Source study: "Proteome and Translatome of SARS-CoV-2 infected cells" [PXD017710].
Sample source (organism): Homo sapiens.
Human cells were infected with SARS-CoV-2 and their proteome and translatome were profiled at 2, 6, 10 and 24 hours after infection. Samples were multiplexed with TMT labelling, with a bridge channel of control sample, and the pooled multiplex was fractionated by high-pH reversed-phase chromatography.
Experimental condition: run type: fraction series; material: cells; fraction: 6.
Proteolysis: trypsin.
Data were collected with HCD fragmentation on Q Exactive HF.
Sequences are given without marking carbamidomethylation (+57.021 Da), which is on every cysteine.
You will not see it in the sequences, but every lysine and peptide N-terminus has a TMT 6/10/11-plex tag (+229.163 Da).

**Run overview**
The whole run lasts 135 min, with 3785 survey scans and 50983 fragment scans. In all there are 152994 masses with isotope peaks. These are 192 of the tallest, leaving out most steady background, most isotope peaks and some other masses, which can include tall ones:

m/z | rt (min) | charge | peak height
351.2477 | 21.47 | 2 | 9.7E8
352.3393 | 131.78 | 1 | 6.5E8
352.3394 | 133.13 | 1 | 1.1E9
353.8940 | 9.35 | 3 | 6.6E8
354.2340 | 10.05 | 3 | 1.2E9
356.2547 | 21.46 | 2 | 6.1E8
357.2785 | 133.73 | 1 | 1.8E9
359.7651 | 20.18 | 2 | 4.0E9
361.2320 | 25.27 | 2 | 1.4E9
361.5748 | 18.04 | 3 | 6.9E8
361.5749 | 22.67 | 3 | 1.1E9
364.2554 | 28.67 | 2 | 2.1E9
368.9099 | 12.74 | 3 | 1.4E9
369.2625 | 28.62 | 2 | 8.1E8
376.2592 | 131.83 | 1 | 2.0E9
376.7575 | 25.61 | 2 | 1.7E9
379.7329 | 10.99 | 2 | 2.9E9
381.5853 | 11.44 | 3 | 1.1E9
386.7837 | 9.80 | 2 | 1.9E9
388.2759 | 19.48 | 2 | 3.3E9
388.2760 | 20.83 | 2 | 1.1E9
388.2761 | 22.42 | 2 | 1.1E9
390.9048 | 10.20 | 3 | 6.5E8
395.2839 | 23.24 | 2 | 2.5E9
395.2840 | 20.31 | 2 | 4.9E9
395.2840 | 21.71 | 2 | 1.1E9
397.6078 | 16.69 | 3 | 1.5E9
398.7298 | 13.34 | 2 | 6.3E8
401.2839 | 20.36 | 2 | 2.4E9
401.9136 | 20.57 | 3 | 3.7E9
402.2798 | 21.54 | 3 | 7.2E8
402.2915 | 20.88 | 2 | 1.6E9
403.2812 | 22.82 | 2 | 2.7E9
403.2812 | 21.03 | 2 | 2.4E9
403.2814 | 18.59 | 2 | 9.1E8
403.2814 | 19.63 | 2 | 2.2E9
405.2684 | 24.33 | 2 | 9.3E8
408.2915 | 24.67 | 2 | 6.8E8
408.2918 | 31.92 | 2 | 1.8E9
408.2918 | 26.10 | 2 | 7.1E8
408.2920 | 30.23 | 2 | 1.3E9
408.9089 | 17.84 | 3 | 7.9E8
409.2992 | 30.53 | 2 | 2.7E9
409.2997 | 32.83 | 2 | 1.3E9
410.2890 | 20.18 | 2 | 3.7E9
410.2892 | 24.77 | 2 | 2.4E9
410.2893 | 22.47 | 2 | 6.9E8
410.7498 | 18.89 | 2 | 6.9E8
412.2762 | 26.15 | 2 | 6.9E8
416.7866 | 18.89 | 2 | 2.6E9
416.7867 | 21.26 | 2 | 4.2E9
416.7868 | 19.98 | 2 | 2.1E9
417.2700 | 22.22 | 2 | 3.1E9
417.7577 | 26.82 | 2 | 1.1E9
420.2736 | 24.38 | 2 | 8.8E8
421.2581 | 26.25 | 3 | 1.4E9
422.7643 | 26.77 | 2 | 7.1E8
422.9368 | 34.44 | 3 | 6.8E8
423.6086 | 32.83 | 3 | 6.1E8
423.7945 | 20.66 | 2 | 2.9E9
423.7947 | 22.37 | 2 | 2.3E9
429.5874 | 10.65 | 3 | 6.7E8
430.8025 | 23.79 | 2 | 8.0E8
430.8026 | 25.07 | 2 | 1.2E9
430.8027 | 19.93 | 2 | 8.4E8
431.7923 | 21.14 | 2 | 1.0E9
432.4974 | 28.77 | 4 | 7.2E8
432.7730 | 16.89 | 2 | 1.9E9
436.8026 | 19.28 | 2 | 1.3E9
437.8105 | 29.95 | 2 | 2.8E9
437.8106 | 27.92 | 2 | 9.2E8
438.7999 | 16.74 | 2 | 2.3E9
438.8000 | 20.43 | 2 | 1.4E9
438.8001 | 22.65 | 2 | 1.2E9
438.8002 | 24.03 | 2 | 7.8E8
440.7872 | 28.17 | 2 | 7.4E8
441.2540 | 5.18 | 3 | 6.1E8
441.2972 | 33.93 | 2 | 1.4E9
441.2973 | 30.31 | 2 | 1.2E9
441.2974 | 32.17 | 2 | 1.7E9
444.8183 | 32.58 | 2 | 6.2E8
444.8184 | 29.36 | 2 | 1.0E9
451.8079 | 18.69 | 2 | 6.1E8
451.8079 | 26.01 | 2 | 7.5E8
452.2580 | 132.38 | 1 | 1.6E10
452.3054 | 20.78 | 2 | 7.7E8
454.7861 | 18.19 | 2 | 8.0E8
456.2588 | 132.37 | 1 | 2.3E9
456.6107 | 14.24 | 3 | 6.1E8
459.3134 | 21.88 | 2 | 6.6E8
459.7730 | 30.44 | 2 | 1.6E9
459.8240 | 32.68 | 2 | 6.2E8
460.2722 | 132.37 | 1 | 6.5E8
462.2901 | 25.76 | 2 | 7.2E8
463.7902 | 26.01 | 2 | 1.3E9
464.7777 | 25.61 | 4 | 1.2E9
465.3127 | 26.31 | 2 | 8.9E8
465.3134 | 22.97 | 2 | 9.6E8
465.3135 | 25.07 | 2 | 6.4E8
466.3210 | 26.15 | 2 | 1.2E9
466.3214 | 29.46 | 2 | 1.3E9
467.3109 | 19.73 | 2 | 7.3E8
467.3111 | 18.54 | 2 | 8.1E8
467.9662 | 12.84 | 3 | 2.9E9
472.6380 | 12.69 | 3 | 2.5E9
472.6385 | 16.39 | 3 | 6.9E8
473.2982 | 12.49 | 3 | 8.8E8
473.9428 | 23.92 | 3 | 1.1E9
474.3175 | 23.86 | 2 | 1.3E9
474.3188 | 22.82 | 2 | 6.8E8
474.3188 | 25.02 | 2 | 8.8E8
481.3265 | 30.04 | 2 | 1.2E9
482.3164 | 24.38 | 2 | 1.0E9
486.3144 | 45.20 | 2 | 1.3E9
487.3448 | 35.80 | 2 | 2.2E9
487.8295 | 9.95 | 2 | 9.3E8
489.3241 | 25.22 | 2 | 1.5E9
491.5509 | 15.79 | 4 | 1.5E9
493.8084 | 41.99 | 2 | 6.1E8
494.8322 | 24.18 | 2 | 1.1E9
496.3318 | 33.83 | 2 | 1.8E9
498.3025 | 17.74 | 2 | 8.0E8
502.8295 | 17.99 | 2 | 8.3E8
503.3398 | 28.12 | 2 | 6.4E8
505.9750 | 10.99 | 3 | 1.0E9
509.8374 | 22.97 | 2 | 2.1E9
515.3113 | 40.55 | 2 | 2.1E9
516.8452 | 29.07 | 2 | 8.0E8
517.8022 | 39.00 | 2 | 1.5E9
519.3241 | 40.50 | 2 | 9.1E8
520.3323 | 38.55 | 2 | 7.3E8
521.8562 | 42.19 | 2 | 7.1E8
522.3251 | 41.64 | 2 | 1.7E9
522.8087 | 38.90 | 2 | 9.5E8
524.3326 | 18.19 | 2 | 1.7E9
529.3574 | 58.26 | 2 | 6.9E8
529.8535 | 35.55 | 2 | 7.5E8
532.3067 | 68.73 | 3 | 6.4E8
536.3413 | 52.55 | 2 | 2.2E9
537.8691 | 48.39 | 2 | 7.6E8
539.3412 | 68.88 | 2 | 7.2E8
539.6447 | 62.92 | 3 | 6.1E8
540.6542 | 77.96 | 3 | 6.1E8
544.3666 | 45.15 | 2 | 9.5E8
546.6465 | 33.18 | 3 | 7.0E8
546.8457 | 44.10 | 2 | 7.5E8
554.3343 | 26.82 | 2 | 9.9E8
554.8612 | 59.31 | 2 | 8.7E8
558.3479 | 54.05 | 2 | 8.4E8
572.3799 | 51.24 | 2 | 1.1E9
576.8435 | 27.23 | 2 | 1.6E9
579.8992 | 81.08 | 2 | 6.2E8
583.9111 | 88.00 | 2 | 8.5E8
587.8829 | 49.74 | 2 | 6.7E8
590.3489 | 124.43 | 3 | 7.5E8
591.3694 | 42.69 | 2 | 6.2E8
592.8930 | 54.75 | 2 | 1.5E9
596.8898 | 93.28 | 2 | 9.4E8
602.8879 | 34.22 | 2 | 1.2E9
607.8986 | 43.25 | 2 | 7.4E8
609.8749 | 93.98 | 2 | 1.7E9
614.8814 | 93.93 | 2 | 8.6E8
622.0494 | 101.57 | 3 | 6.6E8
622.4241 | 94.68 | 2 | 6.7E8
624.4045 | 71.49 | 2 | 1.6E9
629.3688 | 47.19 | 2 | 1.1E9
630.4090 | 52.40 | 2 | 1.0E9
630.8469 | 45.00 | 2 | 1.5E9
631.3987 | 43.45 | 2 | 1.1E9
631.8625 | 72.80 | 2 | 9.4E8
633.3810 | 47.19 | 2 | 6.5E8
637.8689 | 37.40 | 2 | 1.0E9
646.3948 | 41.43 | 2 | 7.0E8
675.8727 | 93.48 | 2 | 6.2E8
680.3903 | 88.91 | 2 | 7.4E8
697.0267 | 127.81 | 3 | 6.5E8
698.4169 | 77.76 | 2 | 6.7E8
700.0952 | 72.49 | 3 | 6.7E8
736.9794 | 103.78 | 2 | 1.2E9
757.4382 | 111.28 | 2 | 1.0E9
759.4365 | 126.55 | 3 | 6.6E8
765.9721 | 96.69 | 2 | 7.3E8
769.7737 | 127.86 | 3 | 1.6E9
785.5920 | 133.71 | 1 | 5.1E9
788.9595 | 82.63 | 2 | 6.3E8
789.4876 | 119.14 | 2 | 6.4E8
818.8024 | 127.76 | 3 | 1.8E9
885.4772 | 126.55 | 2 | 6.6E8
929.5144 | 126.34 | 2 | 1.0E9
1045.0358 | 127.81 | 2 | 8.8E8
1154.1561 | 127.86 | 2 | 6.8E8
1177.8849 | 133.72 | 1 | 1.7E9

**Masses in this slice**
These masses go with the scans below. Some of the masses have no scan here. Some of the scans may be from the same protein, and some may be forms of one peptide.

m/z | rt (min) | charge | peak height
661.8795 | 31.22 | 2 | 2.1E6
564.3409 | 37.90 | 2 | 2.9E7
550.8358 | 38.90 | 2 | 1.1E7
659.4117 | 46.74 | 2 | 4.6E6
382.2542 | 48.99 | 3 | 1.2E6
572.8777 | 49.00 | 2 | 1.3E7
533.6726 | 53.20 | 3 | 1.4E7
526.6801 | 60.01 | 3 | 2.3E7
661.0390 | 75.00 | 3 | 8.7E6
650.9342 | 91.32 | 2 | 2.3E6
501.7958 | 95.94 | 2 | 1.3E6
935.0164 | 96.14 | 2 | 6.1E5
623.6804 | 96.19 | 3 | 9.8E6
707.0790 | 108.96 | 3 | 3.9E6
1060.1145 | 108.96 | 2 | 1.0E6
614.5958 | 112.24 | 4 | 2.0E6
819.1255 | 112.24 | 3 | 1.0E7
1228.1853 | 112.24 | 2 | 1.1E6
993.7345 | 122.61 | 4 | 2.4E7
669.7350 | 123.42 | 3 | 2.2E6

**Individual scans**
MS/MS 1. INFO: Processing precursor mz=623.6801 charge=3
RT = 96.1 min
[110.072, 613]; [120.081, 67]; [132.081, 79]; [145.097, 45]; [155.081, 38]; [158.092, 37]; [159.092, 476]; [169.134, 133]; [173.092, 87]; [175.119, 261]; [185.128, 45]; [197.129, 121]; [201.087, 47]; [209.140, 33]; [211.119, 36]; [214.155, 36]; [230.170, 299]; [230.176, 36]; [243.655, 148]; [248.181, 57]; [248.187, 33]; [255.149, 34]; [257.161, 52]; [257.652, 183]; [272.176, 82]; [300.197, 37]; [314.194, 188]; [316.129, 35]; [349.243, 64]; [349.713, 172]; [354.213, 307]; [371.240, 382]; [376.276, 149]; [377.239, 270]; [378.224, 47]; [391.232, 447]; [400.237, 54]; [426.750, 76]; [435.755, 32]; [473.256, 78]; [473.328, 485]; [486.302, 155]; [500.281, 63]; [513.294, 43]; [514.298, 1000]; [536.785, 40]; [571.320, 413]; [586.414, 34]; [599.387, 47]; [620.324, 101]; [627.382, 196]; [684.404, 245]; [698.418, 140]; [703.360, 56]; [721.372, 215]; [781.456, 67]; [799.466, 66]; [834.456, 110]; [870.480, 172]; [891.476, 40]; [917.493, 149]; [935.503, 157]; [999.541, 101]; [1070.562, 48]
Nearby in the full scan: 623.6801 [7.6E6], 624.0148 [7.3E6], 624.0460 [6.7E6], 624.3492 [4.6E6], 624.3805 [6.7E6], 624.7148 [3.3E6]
Putative IDs:
1. FHLATAEWIAEPVR (0.99)
Source protein: Large ribosomal subunit protein mL62 (MRPL58, Q14197)
Labelled peaks: immonium H = 110.072, immonium F = 120.081, internal AT-CO = 145.097, internal AT-H2O = 155.081, y1-NH3 = 158.092, immonium W = 159.092, internal PV-CO = 169.134, internal AT = 173.092, y1 = 175.119, internal LA = 185.128, internal PV = 197.129, internal AE = 201.087, intact tag = 230.170, y2-NH3 = 257.161, b2^2 = 257.652, b3^2 = 314.194, internal EW = 316.129, a1 = 349.243, b4^2 = 349.713, y3-NH3 = 354.213, y3 = 371.240, b1 = 377.239, b5-H2O^2 = 391.232, b5^2 = 400.237, b6-H2O^2 = 426.750, b6^2 = 435.755, a2 = 486.302, y4 = 500.281, b2 = 514.298, y5 = 571.320, a3 = 599.387, b3 = 627.382, y6 = 684.404, b4 = 698.418, b5-H2O = 781.456, b5 = 799.466, y7 = 870.480, b7 = 999.541, y9 = 1070.562
Further peaks fit a co-eluting peptide: NEFTITHVLIPK/3 at m/z 624.05, with y1 = 376.276, b2 = 473.256, y2 = 473.328, y3 = 586.414, b3 = 620.324, b4 = 721.372, b5 = 834.456, b6 = 935.503

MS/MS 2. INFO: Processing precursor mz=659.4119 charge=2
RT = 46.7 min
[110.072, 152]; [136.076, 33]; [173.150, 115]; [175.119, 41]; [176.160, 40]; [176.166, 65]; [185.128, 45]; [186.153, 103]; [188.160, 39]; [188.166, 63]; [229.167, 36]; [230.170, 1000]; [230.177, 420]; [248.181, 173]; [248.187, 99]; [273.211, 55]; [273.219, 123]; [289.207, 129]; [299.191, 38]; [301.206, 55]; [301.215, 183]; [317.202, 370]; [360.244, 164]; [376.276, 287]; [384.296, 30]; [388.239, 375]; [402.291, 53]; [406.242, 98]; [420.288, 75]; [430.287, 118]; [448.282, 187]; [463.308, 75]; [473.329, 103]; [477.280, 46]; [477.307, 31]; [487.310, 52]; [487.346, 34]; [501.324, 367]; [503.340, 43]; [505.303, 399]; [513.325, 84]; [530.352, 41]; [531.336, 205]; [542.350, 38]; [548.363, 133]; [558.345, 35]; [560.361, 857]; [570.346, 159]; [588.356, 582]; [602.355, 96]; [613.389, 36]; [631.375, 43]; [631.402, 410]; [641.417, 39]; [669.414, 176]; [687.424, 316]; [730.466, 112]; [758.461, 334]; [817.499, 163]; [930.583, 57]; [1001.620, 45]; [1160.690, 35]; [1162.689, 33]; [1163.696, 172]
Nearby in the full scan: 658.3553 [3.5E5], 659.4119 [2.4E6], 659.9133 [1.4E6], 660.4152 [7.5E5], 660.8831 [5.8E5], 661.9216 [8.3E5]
Putative IDs:
1. SALSVAPSK (0.99)
Source protein: MICOS complex subunit MIC13 (MICOS13, Q5XKP0)
Labelled peaks: internal AL = 185.128, intact tag = 230.170, a1 = 289.207, b1 = 317.202, a2 = 360.244, y1 = 376.276, b2 = 388.239, y2 = 463.308, a3 = 473.329, b3 = 501.324, y3-H2O = 542.350, y3 = 560.361, b4-H2O = 570.346, b4 = 588.356, y4-H2O = 613.389, y4 = 631.402, b5-H2O = 669.414, b5 = 687.424, y5 = 730.466, b6 = 758.461, y6 = 817.499, y7 = 930.583, y8 = 1001.620

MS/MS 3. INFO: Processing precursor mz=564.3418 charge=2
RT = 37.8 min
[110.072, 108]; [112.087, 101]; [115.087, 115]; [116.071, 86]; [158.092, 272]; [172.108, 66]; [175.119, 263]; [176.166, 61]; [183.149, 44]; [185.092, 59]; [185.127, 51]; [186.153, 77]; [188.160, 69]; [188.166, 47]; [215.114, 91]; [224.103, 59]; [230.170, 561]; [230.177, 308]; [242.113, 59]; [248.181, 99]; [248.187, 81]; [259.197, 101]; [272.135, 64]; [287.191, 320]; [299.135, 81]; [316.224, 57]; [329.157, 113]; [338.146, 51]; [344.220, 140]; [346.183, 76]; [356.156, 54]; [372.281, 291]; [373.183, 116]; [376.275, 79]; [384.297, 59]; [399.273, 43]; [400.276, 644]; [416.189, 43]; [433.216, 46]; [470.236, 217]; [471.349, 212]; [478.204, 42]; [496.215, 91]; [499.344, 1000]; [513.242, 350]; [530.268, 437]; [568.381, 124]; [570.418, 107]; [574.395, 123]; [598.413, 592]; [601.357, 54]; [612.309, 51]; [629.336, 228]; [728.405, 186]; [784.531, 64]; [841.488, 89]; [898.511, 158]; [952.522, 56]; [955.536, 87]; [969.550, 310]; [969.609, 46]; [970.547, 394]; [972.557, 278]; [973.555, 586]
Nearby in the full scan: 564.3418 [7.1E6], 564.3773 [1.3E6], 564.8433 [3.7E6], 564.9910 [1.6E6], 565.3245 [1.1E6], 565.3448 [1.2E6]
Putative IDs:
1. GLVVPSGGGR (0.99)
Source protein: Nuclear pore complex protein Nup50 (NUP50, Q9UKX7)
Labelled peaks: immonium R-NH3 = 112.087, y1-NH3 = 158.092, y1 = 175.119, internal PS = 185.092, y2-NH3 = 215.114, internal PSG-H2O = 224.103, intact tag = 230.170, internal PSG = 242.113, a1 = 259.197, y3-NH3 = 272.135, b1 = 287.191, internal PSGG = 299.135, y4-NH3 = 329.157, y4 = 346.183, internal PSGGG = 356.156, a2 = 372.281, b2 = 400.276, y5-NH3 = 416.189, y5 = 433.216, a3 = 471.349, b3 = 499.344, y6-NH3 = 513.242, y6 = 530.268, a4 = 570.418, b4 = 598.413, y7-NH3 = 612.309, y7 = 629.336, y8 = 728.405, y9 = 841.488

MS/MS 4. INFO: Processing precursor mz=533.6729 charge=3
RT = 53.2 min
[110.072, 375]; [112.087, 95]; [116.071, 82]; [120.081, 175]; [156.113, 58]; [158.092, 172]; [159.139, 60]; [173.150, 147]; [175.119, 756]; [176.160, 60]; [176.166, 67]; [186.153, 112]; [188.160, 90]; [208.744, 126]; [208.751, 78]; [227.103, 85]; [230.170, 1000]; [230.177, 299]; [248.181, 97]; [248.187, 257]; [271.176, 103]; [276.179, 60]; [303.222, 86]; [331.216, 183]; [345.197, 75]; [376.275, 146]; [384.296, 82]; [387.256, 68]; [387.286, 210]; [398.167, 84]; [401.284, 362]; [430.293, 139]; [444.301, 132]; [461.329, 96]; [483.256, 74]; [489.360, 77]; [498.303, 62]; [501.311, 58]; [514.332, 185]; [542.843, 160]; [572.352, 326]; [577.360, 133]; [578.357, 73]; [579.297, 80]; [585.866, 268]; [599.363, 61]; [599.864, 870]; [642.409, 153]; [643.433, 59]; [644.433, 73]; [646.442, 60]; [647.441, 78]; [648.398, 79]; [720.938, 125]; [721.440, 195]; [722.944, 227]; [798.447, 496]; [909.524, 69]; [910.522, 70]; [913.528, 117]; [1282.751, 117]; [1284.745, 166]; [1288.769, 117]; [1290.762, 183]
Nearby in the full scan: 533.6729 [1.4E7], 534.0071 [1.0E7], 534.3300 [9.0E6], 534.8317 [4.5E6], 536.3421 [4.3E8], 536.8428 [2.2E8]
Putative IDs:
1. TLKPEGNILR (0.99)
Source protein: Ribosome biogenesis protein NOP53 (NOP53, Q9NZM5)
Labelled peaks: immonium R-NH3 = 112.087, y1-NH3 = 158.092, y1 = 175.119, intact tag = 230.170, y2-NH3 = 271.176, a1 = 303.222, b1 = 331.216, internal PEGN = 398.167, y3 = 401.284, b2 = 444.301, y4-NH3 = 498.303, b5^2 = 514.332, b6^2 = 542.843, y5 = 572.352, y8^2 = 578.357, b7^2 = 599.864, y7 = 798.447

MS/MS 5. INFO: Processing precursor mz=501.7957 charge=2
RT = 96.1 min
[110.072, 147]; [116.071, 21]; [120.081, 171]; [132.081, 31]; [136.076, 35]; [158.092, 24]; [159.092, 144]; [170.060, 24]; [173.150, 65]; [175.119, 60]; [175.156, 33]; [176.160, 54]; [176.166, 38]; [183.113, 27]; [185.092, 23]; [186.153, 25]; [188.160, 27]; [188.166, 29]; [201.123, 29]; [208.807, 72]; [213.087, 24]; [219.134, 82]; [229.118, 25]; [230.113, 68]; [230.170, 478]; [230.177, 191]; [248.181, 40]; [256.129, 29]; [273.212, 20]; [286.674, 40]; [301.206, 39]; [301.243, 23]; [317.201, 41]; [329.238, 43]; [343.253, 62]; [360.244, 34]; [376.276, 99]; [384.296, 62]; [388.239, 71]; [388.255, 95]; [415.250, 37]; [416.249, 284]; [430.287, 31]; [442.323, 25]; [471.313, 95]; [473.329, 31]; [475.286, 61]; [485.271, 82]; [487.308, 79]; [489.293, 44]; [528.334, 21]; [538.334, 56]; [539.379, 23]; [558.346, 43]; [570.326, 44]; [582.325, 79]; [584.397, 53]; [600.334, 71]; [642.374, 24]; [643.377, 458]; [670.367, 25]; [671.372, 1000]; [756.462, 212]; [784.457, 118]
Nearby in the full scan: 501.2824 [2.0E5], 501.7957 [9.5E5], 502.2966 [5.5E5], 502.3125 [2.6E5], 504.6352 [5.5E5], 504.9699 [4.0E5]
Putative IDs: no reliable match

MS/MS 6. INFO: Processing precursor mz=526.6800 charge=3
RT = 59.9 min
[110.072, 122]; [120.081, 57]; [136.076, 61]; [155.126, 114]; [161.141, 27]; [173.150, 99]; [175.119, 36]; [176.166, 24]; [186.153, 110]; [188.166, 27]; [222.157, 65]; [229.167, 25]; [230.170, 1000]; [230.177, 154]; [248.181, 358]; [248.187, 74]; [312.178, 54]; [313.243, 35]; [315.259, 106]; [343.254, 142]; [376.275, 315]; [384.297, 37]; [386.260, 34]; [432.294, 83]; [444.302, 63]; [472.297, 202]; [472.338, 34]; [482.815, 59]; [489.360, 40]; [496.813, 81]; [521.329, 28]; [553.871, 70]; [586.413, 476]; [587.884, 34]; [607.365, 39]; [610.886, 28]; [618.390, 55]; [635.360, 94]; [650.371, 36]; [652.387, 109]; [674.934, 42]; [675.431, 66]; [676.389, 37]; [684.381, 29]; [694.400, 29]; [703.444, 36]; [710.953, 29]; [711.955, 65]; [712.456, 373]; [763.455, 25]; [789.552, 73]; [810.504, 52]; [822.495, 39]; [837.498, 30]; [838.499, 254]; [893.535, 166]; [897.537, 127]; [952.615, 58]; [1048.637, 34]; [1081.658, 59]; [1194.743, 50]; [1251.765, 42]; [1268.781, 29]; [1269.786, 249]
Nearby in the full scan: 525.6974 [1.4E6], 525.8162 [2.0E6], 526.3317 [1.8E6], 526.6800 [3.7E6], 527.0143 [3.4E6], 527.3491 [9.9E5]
Putative IDs:
1. LEYKPIK (0.99)
Source protein: Pyruvate carboxylase, mitochondrial (PC, P11498)
Labelled peaks: immonium Y = 136.076, intact tag = 230.170, a1 = 315.259, b1 = 343.254, y1 = 376.275, a2 = 444.302, b2 = 472.297, y4^2 = 472.338, y2 = 489.360, b4^2 = 496.813, y5^2 = 553.871, y3 = 586.413, a3 = 607.365, y6^2 = 618.390, b3 = 635.360, internal EYK = 650.371

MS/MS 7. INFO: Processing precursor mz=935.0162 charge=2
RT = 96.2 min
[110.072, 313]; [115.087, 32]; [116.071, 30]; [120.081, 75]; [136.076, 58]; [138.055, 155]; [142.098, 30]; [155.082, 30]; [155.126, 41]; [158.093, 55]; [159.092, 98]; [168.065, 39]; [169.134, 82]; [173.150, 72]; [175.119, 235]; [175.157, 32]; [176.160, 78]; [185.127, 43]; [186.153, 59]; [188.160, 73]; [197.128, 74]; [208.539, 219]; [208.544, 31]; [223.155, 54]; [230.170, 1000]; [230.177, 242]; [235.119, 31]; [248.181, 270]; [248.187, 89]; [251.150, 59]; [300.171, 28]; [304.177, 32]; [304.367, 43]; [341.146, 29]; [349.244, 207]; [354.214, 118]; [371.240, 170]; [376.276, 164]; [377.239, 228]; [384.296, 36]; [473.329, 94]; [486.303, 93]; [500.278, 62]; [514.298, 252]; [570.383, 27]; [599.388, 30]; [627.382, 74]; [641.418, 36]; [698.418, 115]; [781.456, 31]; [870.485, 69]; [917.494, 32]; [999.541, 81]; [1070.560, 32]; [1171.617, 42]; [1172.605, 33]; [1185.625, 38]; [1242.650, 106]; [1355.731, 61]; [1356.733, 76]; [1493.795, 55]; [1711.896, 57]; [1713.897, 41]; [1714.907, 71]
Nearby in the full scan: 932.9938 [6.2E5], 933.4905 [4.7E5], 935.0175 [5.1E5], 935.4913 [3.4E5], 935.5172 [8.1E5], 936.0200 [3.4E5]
The same neutral mass as scan 1, in a different charge state and at about the same time. Recurring here: that scan's b3, b4, b7, y1, y3, y4, y7 and y9.
Putative IDs:
1. FHLATAEWIAEPVR (0.99)
Source protein: Large ribosomal subunit protein mL62 (MRPL58, Q14197)
Labelled peaks: immonium H = 110.072, immonium F = 120.081, y1-NH3 = 158.093, immonium W = 159.092, internal PV-CO = 169.134, y1 = 175.119, internal LA = 185.127, internal PV = 197.128, internal HL-CO = 223.155, intact tag = 230.170, internal HL = 251.150, internal WI = 300.171, a1 = 349.244, y3-NH3 = 354.214, y3 = 371.240, b1 = 377.239, a2 = 486.303, y4 = 500.278, b2 = 514.298, a3 = 599.388, b3 = 627.382, b4 = 698.418, b5-H2O = 781.456, y7 = 870.485, b7 = 999.541, y9 = 1070.560, y10 = 1171.617, b8 = 1185.625, y11 = 1242.650, y12 = 1355.731, y12 iso1 = 1356.733

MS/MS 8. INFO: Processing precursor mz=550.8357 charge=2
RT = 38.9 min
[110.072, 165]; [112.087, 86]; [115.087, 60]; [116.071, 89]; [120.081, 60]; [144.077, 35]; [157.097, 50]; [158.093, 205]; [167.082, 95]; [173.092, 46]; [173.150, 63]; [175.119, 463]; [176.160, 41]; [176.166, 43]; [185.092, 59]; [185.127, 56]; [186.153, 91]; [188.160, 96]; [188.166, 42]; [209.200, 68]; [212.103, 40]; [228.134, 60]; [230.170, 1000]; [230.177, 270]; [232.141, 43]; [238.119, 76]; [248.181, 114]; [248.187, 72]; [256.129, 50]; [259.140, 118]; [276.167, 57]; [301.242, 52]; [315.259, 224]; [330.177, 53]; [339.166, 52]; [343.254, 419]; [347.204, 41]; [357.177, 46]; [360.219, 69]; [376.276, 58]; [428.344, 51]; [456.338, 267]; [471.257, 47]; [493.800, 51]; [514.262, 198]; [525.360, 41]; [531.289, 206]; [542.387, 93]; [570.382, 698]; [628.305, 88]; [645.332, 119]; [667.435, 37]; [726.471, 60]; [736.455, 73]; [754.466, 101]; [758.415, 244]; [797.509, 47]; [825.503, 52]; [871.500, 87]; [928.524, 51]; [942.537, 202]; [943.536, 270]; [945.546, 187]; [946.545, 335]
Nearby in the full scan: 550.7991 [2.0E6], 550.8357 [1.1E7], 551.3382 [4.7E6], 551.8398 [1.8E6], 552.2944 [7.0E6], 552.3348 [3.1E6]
Putative IDs:
1. LLNPSATR (0.99)
Source protein: Ribosome biogenesis protein NOP53 (NOP53, Q9NZM5)
Labelled peaks: immonium R-NH3 = 112.087, internal PS-CO = 157.097, y1-NH3 = 158.093, internal PS-H2O = 167.082, internal AT = 173.092, y1 = 175.119, internal PS = 185.092, internal NP = 212.103, internal LN = 228.134, intact tag = 230.170, internal PSA-H2O = 238.119, internal PSA = 256.129, y2-NH3 = 259.140, y2 = 276.167, a1 = 315.259, y3-NH3 = 330.177, b1 = 343.254, y3 = 347.204, internal PSAT = 357.177, a2 = 428.344, b2 = 456.338, y5-NH3 = 514.262, y5 = 531.289, a3 = 542.387, b3 = 570.382, y6-NH3 = 628.305, y6 = 645.332, b4 = 667.435, a5 = 726.471, b5-H2O = 736.455, b5 = 754.466, y7 = 758.415, a6 = 797.509, b6 = 825.503

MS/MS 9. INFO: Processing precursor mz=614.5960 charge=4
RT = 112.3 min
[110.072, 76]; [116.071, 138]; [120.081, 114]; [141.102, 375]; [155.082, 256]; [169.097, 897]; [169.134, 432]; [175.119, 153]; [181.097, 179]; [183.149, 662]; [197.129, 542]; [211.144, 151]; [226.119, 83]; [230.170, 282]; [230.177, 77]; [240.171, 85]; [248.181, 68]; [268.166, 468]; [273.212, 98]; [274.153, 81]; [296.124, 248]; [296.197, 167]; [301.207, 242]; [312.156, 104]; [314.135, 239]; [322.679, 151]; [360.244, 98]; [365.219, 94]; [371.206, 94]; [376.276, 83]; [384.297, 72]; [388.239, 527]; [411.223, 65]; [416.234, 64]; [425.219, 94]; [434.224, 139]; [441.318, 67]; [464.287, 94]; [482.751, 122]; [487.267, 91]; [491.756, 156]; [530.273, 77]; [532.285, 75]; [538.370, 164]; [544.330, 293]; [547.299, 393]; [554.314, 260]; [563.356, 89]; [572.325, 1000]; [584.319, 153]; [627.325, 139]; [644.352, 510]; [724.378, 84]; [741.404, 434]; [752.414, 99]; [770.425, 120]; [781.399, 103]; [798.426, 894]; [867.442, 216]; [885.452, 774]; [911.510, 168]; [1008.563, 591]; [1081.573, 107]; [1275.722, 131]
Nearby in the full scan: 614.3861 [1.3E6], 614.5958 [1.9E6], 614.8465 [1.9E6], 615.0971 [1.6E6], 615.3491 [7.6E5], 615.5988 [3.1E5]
Putative IDs:
1. ASPSPTDPVVPAVPIGPPPAGFR (0.99)
Source protein: Pyruvate carboxylase, mitochondrial (PC, P11498)
Labelled peaks: immonium F = 120.081, internal PA-CO = 141.102, internal GP = 155.082, internal PA = 169.097, internal PV-CO = 169.134, y1 = 175.119, internal PI-CO = 183.149, internal PV = 197.129, internal PI = 211.144, internal PAG = 226.119, intact tag = 230.170, internal VPA = 268.166, a1 = 273.212, y5^2 = 274.153, internal PTD-H2O = 296.124, internal PVV = 296.197, b1 = 301.207, internal DPV = 312.156, internal PTD = 314.135, y6^2 = 322.679, a2 = 360.244, internal PAVP = 365.219, y7^2 = 371.206, b2 = 388.239, internal DPVV = 411.223, internal PVVPA = 464.287, y5-NH3 = 530.273, a4 = 544.330, y5 = 547.299, y11^2 = 554.314, internal PVVPAV = 563.356, b4 = 572.325, y6-NH3 = 627.325, y6 = 644.352, y7-NH3 = 724.378, y7 = 741.404, b6-H2O = 752.414, b6 = 770.425, y8-NH3 = 781.399, y8 = 798.426, b7-H2O = 867.442, b7 = 885.452, y9 = 911.510, y10 = 1008.563, b9 = 1081.573, y13 = 1275.722

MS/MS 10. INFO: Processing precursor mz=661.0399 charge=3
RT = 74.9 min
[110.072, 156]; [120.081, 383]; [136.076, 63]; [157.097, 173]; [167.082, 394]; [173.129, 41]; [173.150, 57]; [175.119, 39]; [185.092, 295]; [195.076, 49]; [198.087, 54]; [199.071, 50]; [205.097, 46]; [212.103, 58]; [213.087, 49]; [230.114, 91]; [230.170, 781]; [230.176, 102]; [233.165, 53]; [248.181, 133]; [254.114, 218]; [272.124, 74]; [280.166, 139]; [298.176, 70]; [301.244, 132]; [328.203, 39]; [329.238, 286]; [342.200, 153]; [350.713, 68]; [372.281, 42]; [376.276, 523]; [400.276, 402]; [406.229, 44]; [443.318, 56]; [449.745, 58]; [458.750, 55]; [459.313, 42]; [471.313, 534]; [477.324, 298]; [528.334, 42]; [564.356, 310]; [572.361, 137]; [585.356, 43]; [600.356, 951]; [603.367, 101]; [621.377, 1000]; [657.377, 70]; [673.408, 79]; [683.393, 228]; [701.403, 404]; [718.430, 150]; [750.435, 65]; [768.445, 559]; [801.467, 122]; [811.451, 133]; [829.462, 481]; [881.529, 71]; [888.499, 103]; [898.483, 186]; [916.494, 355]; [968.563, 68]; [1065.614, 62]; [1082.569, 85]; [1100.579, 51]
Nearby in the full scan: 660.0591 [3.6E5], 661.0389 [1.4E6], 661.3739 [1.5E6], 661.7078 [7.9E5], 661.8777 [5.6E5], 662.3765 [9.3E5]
Putative IDs:
1. VAAETQSPSLFGSTK (0.99)
Source protein: Nuclear pore complex protein Nup50 (NUP50, Q9UKX7)
Labelled peaks: immonium F = 120.081, internal SP-CO = 157.097, internal SP-H2O = 167.082, internal SP = 185.092, internal FG = 205.097, internal TQ-H2O = 212.103, internal TQ = 230.114, intact tag = 230.170, internal AAE-H2O = 254.114, internal AAE = 272.124, internal PSL-H2O = 280.166, internal PSL = 298.176, a1 = 301.244, b1 = 329.238, a2 = 372.281, y1 = 376.276, b2 = 400.276, a3 = 443.318, y2-H2O = 459.313, b3 = 471.313, y2 = 477.324, y3 = 564.356, a4 = 572.361, b4 = 600.356, y4-H2O = 603.367, y4 = 621.377, a5 = 673.408, b5-H2O = 683.393, b5 = 701.403, y5-H2O = 750.435, y5 = 768.445, a6 = 801.467, b6-H2O = 811.451, b6 = 829.462, y6 = 881.529, a7 = 888.499, b7-H2O = 898.483, b7 = 916.494, y7 = 968.563, y8 = 1065.614, b9-H2O = 1082.569, b9 = 1100.579

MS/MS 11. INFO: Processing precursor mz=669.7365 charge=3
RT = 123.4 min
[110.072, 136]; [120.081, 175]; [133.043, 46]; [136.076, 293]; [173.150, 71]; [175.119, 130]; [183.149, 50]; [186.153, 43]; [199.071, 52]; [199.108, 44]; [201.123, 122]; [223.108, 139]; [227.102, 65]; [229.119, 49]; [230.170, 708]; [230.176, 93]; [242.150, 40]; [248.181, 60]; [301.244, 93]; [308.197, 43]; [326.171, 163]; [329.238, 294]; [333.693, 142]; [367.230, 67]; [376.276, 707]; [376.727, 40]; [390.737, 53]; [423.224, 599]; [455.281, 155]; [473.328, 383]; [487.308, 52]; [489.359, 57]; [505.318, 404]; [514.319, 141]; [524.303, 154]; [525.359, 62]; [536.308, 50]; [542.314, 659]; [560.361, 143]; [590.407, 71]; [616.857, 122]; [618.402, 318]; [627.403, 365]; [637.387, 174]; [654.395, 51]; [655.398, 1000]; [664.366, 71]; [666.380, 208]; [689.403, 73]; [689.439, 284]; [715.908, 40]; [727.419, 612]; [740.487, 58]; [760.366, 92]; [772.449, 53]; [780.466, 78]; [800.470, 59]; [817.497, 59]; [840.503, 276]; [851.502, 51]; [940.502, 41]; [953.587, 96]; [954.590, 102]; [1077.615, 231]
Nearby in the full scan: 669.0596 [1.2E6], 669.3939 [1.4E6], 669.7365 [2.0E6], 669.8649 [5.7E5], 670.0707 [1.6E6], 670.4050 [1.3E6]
Putative IDs:
1. PGASLPPLDLQALEK (0.99)
Source protein: Pyruvate carboxylase, mitochondrial (PC, P11498)
Labelled peaks: intact tag = 230.170, internal LPP = 308.197, internal PLD = 326.171, y1 = 376.276, internal PPLD = 423.224, b3 = 455.281, y2-H2O = 487.308, y2 = 505.318, a4 = 514.319, b4-H2O = 524.303, internal PPLDL = 536.308, b4 = 542.314, y3 = 618.402, a5 = 627.403, b5-H2O = 637.387, b5 = 655.398, internal PPLDLQ = 664.366, y4 = 689.439, y5-NH3 = 800.470, y5 = 817.497, b9 = 1077.615

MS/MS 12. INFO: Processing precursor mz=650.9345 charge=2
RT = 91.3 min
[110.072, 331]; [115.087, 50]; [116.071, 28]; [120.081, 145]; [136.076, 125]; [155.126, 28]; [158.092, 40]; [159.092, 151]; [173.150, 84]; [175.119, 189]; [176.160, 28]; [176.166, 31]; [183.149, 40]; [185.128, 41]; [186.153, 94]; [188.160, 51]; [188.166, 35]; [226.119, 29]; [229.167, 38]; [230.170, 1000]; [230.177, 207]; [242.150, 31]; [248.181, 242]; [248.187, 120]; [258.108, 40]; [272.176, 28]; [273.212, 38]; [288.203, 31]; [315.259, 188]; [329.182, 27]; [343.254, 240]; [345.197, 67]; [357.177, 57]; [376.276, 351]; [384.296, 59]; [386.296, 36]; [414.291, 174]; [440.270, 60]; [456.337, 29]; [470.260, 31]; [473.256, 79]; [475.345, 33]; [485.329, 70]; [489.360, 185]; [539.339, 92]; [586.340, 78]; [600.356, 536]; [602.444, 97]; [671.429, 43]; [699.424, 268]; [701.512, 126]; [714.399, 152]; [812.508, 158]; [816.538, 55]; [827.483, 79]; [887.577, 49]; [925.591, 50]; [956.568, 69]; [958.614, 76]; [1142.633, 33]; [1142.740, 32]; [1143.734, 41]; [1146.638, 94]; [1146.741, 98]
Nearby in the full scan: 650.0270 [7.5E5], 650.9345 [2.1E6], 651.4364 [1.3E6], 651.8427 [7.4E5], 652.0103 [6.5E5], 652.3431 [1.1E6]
Putative IDs:
1. LAADVILK (0.99)
Source protein: Protein CIP2A (CIP2A, Q8TCG1)
Labelled peaks: intact tag = 230.170, internal AAD = 258.108, a1 = 315.259, b1 = 343.254, internal AADV = 357.177, y1 = 376.276, a2 = 386.296, b2 = 414.291, b3 = 485.329, y2 = 489.360, b4 = 600.356, y3 = 602.444, a5 = 671.429, b5 = 699.424, y4 = 701.512, b6 = 812.508, y5 = 816.538, y6 = 887.577, b7 = 925.591, y7 = 958.614

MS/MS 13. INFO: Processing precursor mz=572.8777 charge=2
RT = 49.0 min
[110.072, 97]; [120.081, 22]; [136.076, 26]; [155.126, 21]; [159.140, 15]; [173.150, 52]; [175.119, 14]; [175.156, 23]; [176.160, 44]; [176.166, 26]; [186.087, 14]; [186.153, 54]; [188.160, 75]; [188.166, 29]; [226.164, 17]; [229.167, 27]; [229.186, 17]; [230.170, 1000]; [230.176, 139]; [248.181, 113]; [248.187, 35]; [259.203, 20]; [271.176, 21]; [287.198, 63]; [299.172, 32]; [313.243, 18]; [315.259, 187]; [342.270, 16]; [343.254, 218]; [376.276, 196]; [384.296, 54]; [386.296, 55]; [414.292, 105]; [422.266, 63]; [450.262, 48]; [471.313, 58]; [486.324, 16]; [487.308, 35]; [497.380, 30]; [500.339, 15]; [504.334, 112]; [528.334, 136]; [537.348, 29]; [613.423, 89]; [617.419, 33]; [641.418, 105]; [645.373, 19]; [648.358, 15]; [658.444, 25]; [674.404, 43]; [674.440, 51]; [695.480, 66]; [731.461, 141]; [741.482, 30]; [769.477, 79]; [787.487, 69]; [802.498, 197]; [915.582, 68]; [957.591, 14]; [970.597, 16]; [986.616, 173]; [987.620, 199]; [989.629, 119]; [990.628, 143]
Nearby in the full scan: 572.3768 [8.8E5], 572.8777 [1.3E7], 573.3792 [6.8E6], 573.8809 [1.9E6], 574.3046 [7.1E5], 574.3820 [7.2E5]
Putative IDs:
1. LAGGLQK (0.99)
Source protein: Catenin beta-1 (CTNNB1, P35222)
Labelled peaks: internal AGG = 186.087, intact tag = 230.170, internal GLQ = 299.172, a1 = 315.259, b1 = 343.254, y1 = 376.276, a2 = 386.296, b2 = 414.292, b3 = 471.313, y2-H2O = 486.324, y2-NH3 = 487.308, a4 = 500.339, y2 = 504.334, b4 = 528.334, a5 = 613.423, y3 = 617.419, b5 = 641.418, y4 = 674.440, y5 = 731.461, a6 = 741.482, b6 = 769.477, y6 = 802.498

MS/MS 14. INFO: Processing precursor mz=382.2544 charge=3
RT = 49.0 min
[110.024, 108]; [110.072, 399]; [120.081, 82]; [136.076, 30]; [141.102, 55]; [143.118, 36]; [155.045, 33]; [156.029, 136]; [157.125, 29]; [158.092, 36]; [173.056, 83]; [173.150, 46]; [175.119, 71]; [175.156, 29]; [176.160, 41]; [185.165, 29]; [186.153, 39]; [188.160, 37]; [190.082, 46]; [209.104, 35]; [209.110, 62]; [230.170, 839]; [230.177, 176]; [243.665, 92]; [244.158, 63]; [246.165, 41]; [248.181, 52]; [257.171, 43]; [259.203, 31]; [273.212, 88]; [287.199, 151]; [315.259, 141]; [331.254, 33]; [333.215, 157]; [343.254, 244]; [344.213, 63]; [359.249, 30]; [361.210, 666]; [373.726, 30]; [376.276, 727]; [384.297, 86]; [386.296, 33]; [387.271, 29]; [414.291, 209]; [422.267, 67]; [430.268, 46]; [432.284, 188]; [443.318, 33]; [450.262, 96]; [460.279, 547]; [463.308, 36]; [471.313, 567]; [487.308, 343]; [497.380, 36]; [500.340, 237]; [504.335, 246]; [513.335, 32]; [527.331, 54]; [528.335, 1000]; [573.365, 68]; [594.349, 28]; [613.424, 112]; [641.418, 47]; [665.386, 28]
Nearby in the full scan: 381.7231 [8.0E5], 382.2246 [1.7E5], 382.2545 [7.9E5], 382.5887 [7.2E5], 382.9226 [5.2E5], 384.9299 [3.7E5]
Same neutral mass as scan 13, in a different charge state and at about the same time. Shared peaks include scan 13's b1, b2, b3, b4, b5, y1 and y2.
Putative IDs:
1. LAGGLQK (0.99)
Source protein: Catenin beta-1 (CTNNB1, P35222)
Labelled peaks: intact tag = 230.170, y2-NH3^2 = 244.158, a1 = 315.259, b1 = 343.254, y1-NH3 = 359.249, y1 = 376.276, a2 = 386.296, b2 = 414.291, a3 = 443.318, b3 = 471.313, y2-NH3 = 487.308, a4 = 500.340, y2 = 504.335, b4 = 528.335, a5 = 613.424, b5 = 641.418

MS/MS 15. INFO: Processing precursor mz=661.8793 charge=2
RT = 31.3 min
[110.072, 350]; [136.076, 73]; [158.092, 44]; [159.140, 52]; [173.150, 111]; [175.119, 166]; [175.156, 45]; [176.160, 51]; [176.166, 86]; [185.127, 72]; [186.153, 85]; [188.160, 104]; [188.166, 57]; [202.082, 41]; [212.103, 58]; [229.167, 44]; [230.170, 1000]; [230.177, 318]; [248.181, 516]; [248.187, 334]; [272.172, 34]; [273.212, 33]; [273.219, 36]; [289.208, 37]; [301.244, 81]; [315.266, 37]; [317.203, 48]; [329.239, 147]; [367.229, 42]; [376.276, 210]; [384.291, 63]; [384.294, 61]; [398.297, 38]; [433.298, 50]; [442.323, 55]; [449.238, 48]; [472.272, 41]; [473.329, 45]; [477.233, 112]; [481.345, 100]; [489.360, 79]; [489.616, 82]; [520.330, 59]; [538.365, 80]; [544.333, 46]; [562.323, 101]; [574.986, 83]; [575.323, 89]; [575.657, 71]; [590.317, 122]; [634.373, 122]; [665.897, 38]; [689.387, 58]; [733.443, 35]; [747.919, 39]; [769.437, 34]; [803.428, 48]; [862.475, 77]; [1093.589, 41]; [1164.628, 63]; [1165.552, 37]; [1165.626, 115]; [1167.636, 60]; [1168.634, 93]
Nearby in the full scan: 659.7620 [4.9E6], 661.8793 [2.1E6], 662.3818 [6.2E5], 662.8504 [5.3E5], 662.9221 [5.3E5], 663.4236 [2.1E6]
Putative IDs:
1. SCLVNSGK (0.99)
Source protein: Phosphatidylinositol-3,5-bisphosphate 3-phosphatase MTMR3 (MTMR3, Q13615)
Labelled peaks: intact tag = 230.170, a1 = 289.208, b1 = 317.203, y1 = 376.276, y2 = 433.298, a2 = 449.238, b2 = 477.233, y3 = 520.330, a3 = 562.323, b3 = 590.317, y4 = 634.373, b4 = 689.387, y5 = 733.443, b5 = 803.428

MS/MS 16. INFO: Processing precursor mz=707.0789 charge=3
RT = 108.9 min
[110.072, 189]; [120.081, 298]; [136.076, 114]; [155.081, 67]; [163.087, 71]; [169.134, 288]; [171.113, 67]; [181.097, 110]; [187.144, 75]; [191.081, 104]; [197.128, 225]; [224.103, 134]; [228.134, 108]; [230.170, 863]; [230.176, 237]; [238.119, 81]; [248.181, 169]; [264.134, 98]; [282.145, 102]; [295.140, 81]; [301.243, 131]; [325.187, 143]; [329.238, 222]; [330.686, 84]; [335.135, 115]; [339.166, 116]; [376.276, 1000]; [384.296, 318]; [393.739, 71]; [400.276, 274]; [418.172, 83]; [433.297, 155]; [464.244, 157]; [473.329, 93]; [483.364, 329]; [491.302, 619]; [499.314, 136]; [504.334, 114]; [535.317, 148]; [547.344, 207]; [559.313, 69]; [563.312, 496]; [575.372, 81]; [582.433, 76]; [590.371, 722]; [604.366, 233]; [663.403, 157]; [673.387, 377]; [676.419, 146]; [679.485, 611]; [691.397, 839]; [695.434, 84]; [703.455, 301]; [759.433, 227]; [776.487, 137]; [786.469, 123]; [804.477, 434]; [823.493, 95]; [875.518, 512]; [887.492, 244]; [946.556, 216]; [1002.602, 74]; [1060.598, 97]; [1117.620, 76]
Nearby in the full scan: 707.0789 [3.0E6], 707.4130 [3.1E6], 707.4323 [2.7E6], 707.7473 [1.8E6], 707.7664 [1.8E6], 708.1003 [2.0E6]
Putative IDs:
1. VAFGSLAANGPTTLVDK (0.99)
Source protein: Nuclear pore complex protein Nup50 (NUP50, Q9UKX7)
Labelled peaks: immonium F = 120.081, internal GP = 155.081, intact tag = 230.170, a1 = 301.243, b1 = 329.238, y1 = 376.276, b2 = 400.276, y2 = 491.302, b3 = 547.344, y3 = 590.371, b4 = 604.366, a5 = 663.403, b5-H2O = 673.387, b5 = 691.397, y4 = 703.455, a6 = 776.487, b6-H2O = 786.469, b6 = 804.477, b7 = 875.518, b8 = 946.556, y7 = 1002.602, b9 = 1060.598, b10 = 1117.620

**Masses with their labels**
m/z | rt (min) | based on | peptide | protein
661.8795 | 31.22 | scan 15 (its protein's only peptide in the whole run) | SCLVNSGK | MTMR3 (rests on one peptide)
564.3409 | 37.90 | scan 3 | GLVVPSGGGR | NUP50
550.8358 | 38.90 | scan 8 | LLNPSATR | NOP53
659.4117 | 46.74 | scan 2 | SALSVAPSK | MICOS13
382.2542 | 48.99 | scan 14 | LAGGLQK | CTNNB1
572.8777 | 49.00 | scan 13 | LAGGLQK | CTNNB1
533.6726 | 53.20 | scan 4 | TLKPEGNILR | NOP53
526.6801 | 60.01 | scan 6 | LEYKPIK | PC
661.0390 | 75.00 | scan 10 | VAAETQSPSLFGSTK | NUP50
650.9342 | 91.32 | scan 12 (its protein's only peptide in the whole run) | LAADVILK | CIP2A (rests on one peptide)
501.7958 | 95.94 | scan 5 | not assigned | -
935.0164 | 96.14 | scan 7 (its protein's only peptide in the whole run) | FHLATAEWIAEPVR | MRPL58 (rests on one peptide)
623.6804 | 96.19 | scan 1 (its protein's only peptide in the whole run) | FHLATAEWIAEPVR | MRPL58 (rests on one peptide)
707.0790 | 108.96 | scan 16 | VAFGSLAANGPTTLVDK | NUP50
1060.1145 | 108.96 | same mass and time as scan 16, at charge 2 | VAFGSLAANGPTTLVDK | NUP50
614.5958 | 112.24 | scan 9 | ASPSPTDPVVPAVPIGPPPAGFR | PC
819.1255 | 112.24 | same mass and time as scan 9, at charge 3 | ASPSPTDPVVPAVPIGPPPAGFR | PC
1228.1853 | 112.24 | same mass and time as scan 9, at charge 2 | ASPSPTDPVVPAVPIGPPPAGFR | PC
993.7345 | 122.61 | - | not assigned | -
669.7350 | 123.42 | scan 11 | PGASLPPLDLQALEK | PC

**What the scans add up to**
- Scans 3, 10 and 16: 3 peptides of Nuclear pore complex protein Nup50 (NUP50, Q9UKX7). These scans cover residues 63-72, 111-127 and 215-229 of its 468 residues.
- Scans 4 and 8: 2 peptides of Ribosome biogenesis protein NOP53 (NOP53, Q9NZM5). These scans cover residues 172-179 and 430-439 of its 478 residues.
- Scans 6, 9 and 11: 3 peptides of Pyruvate carboxylase, mitochondrial (PC, P11498). These scans cover residues 32-38, 520-542 and 978-992 of its 1178 residues.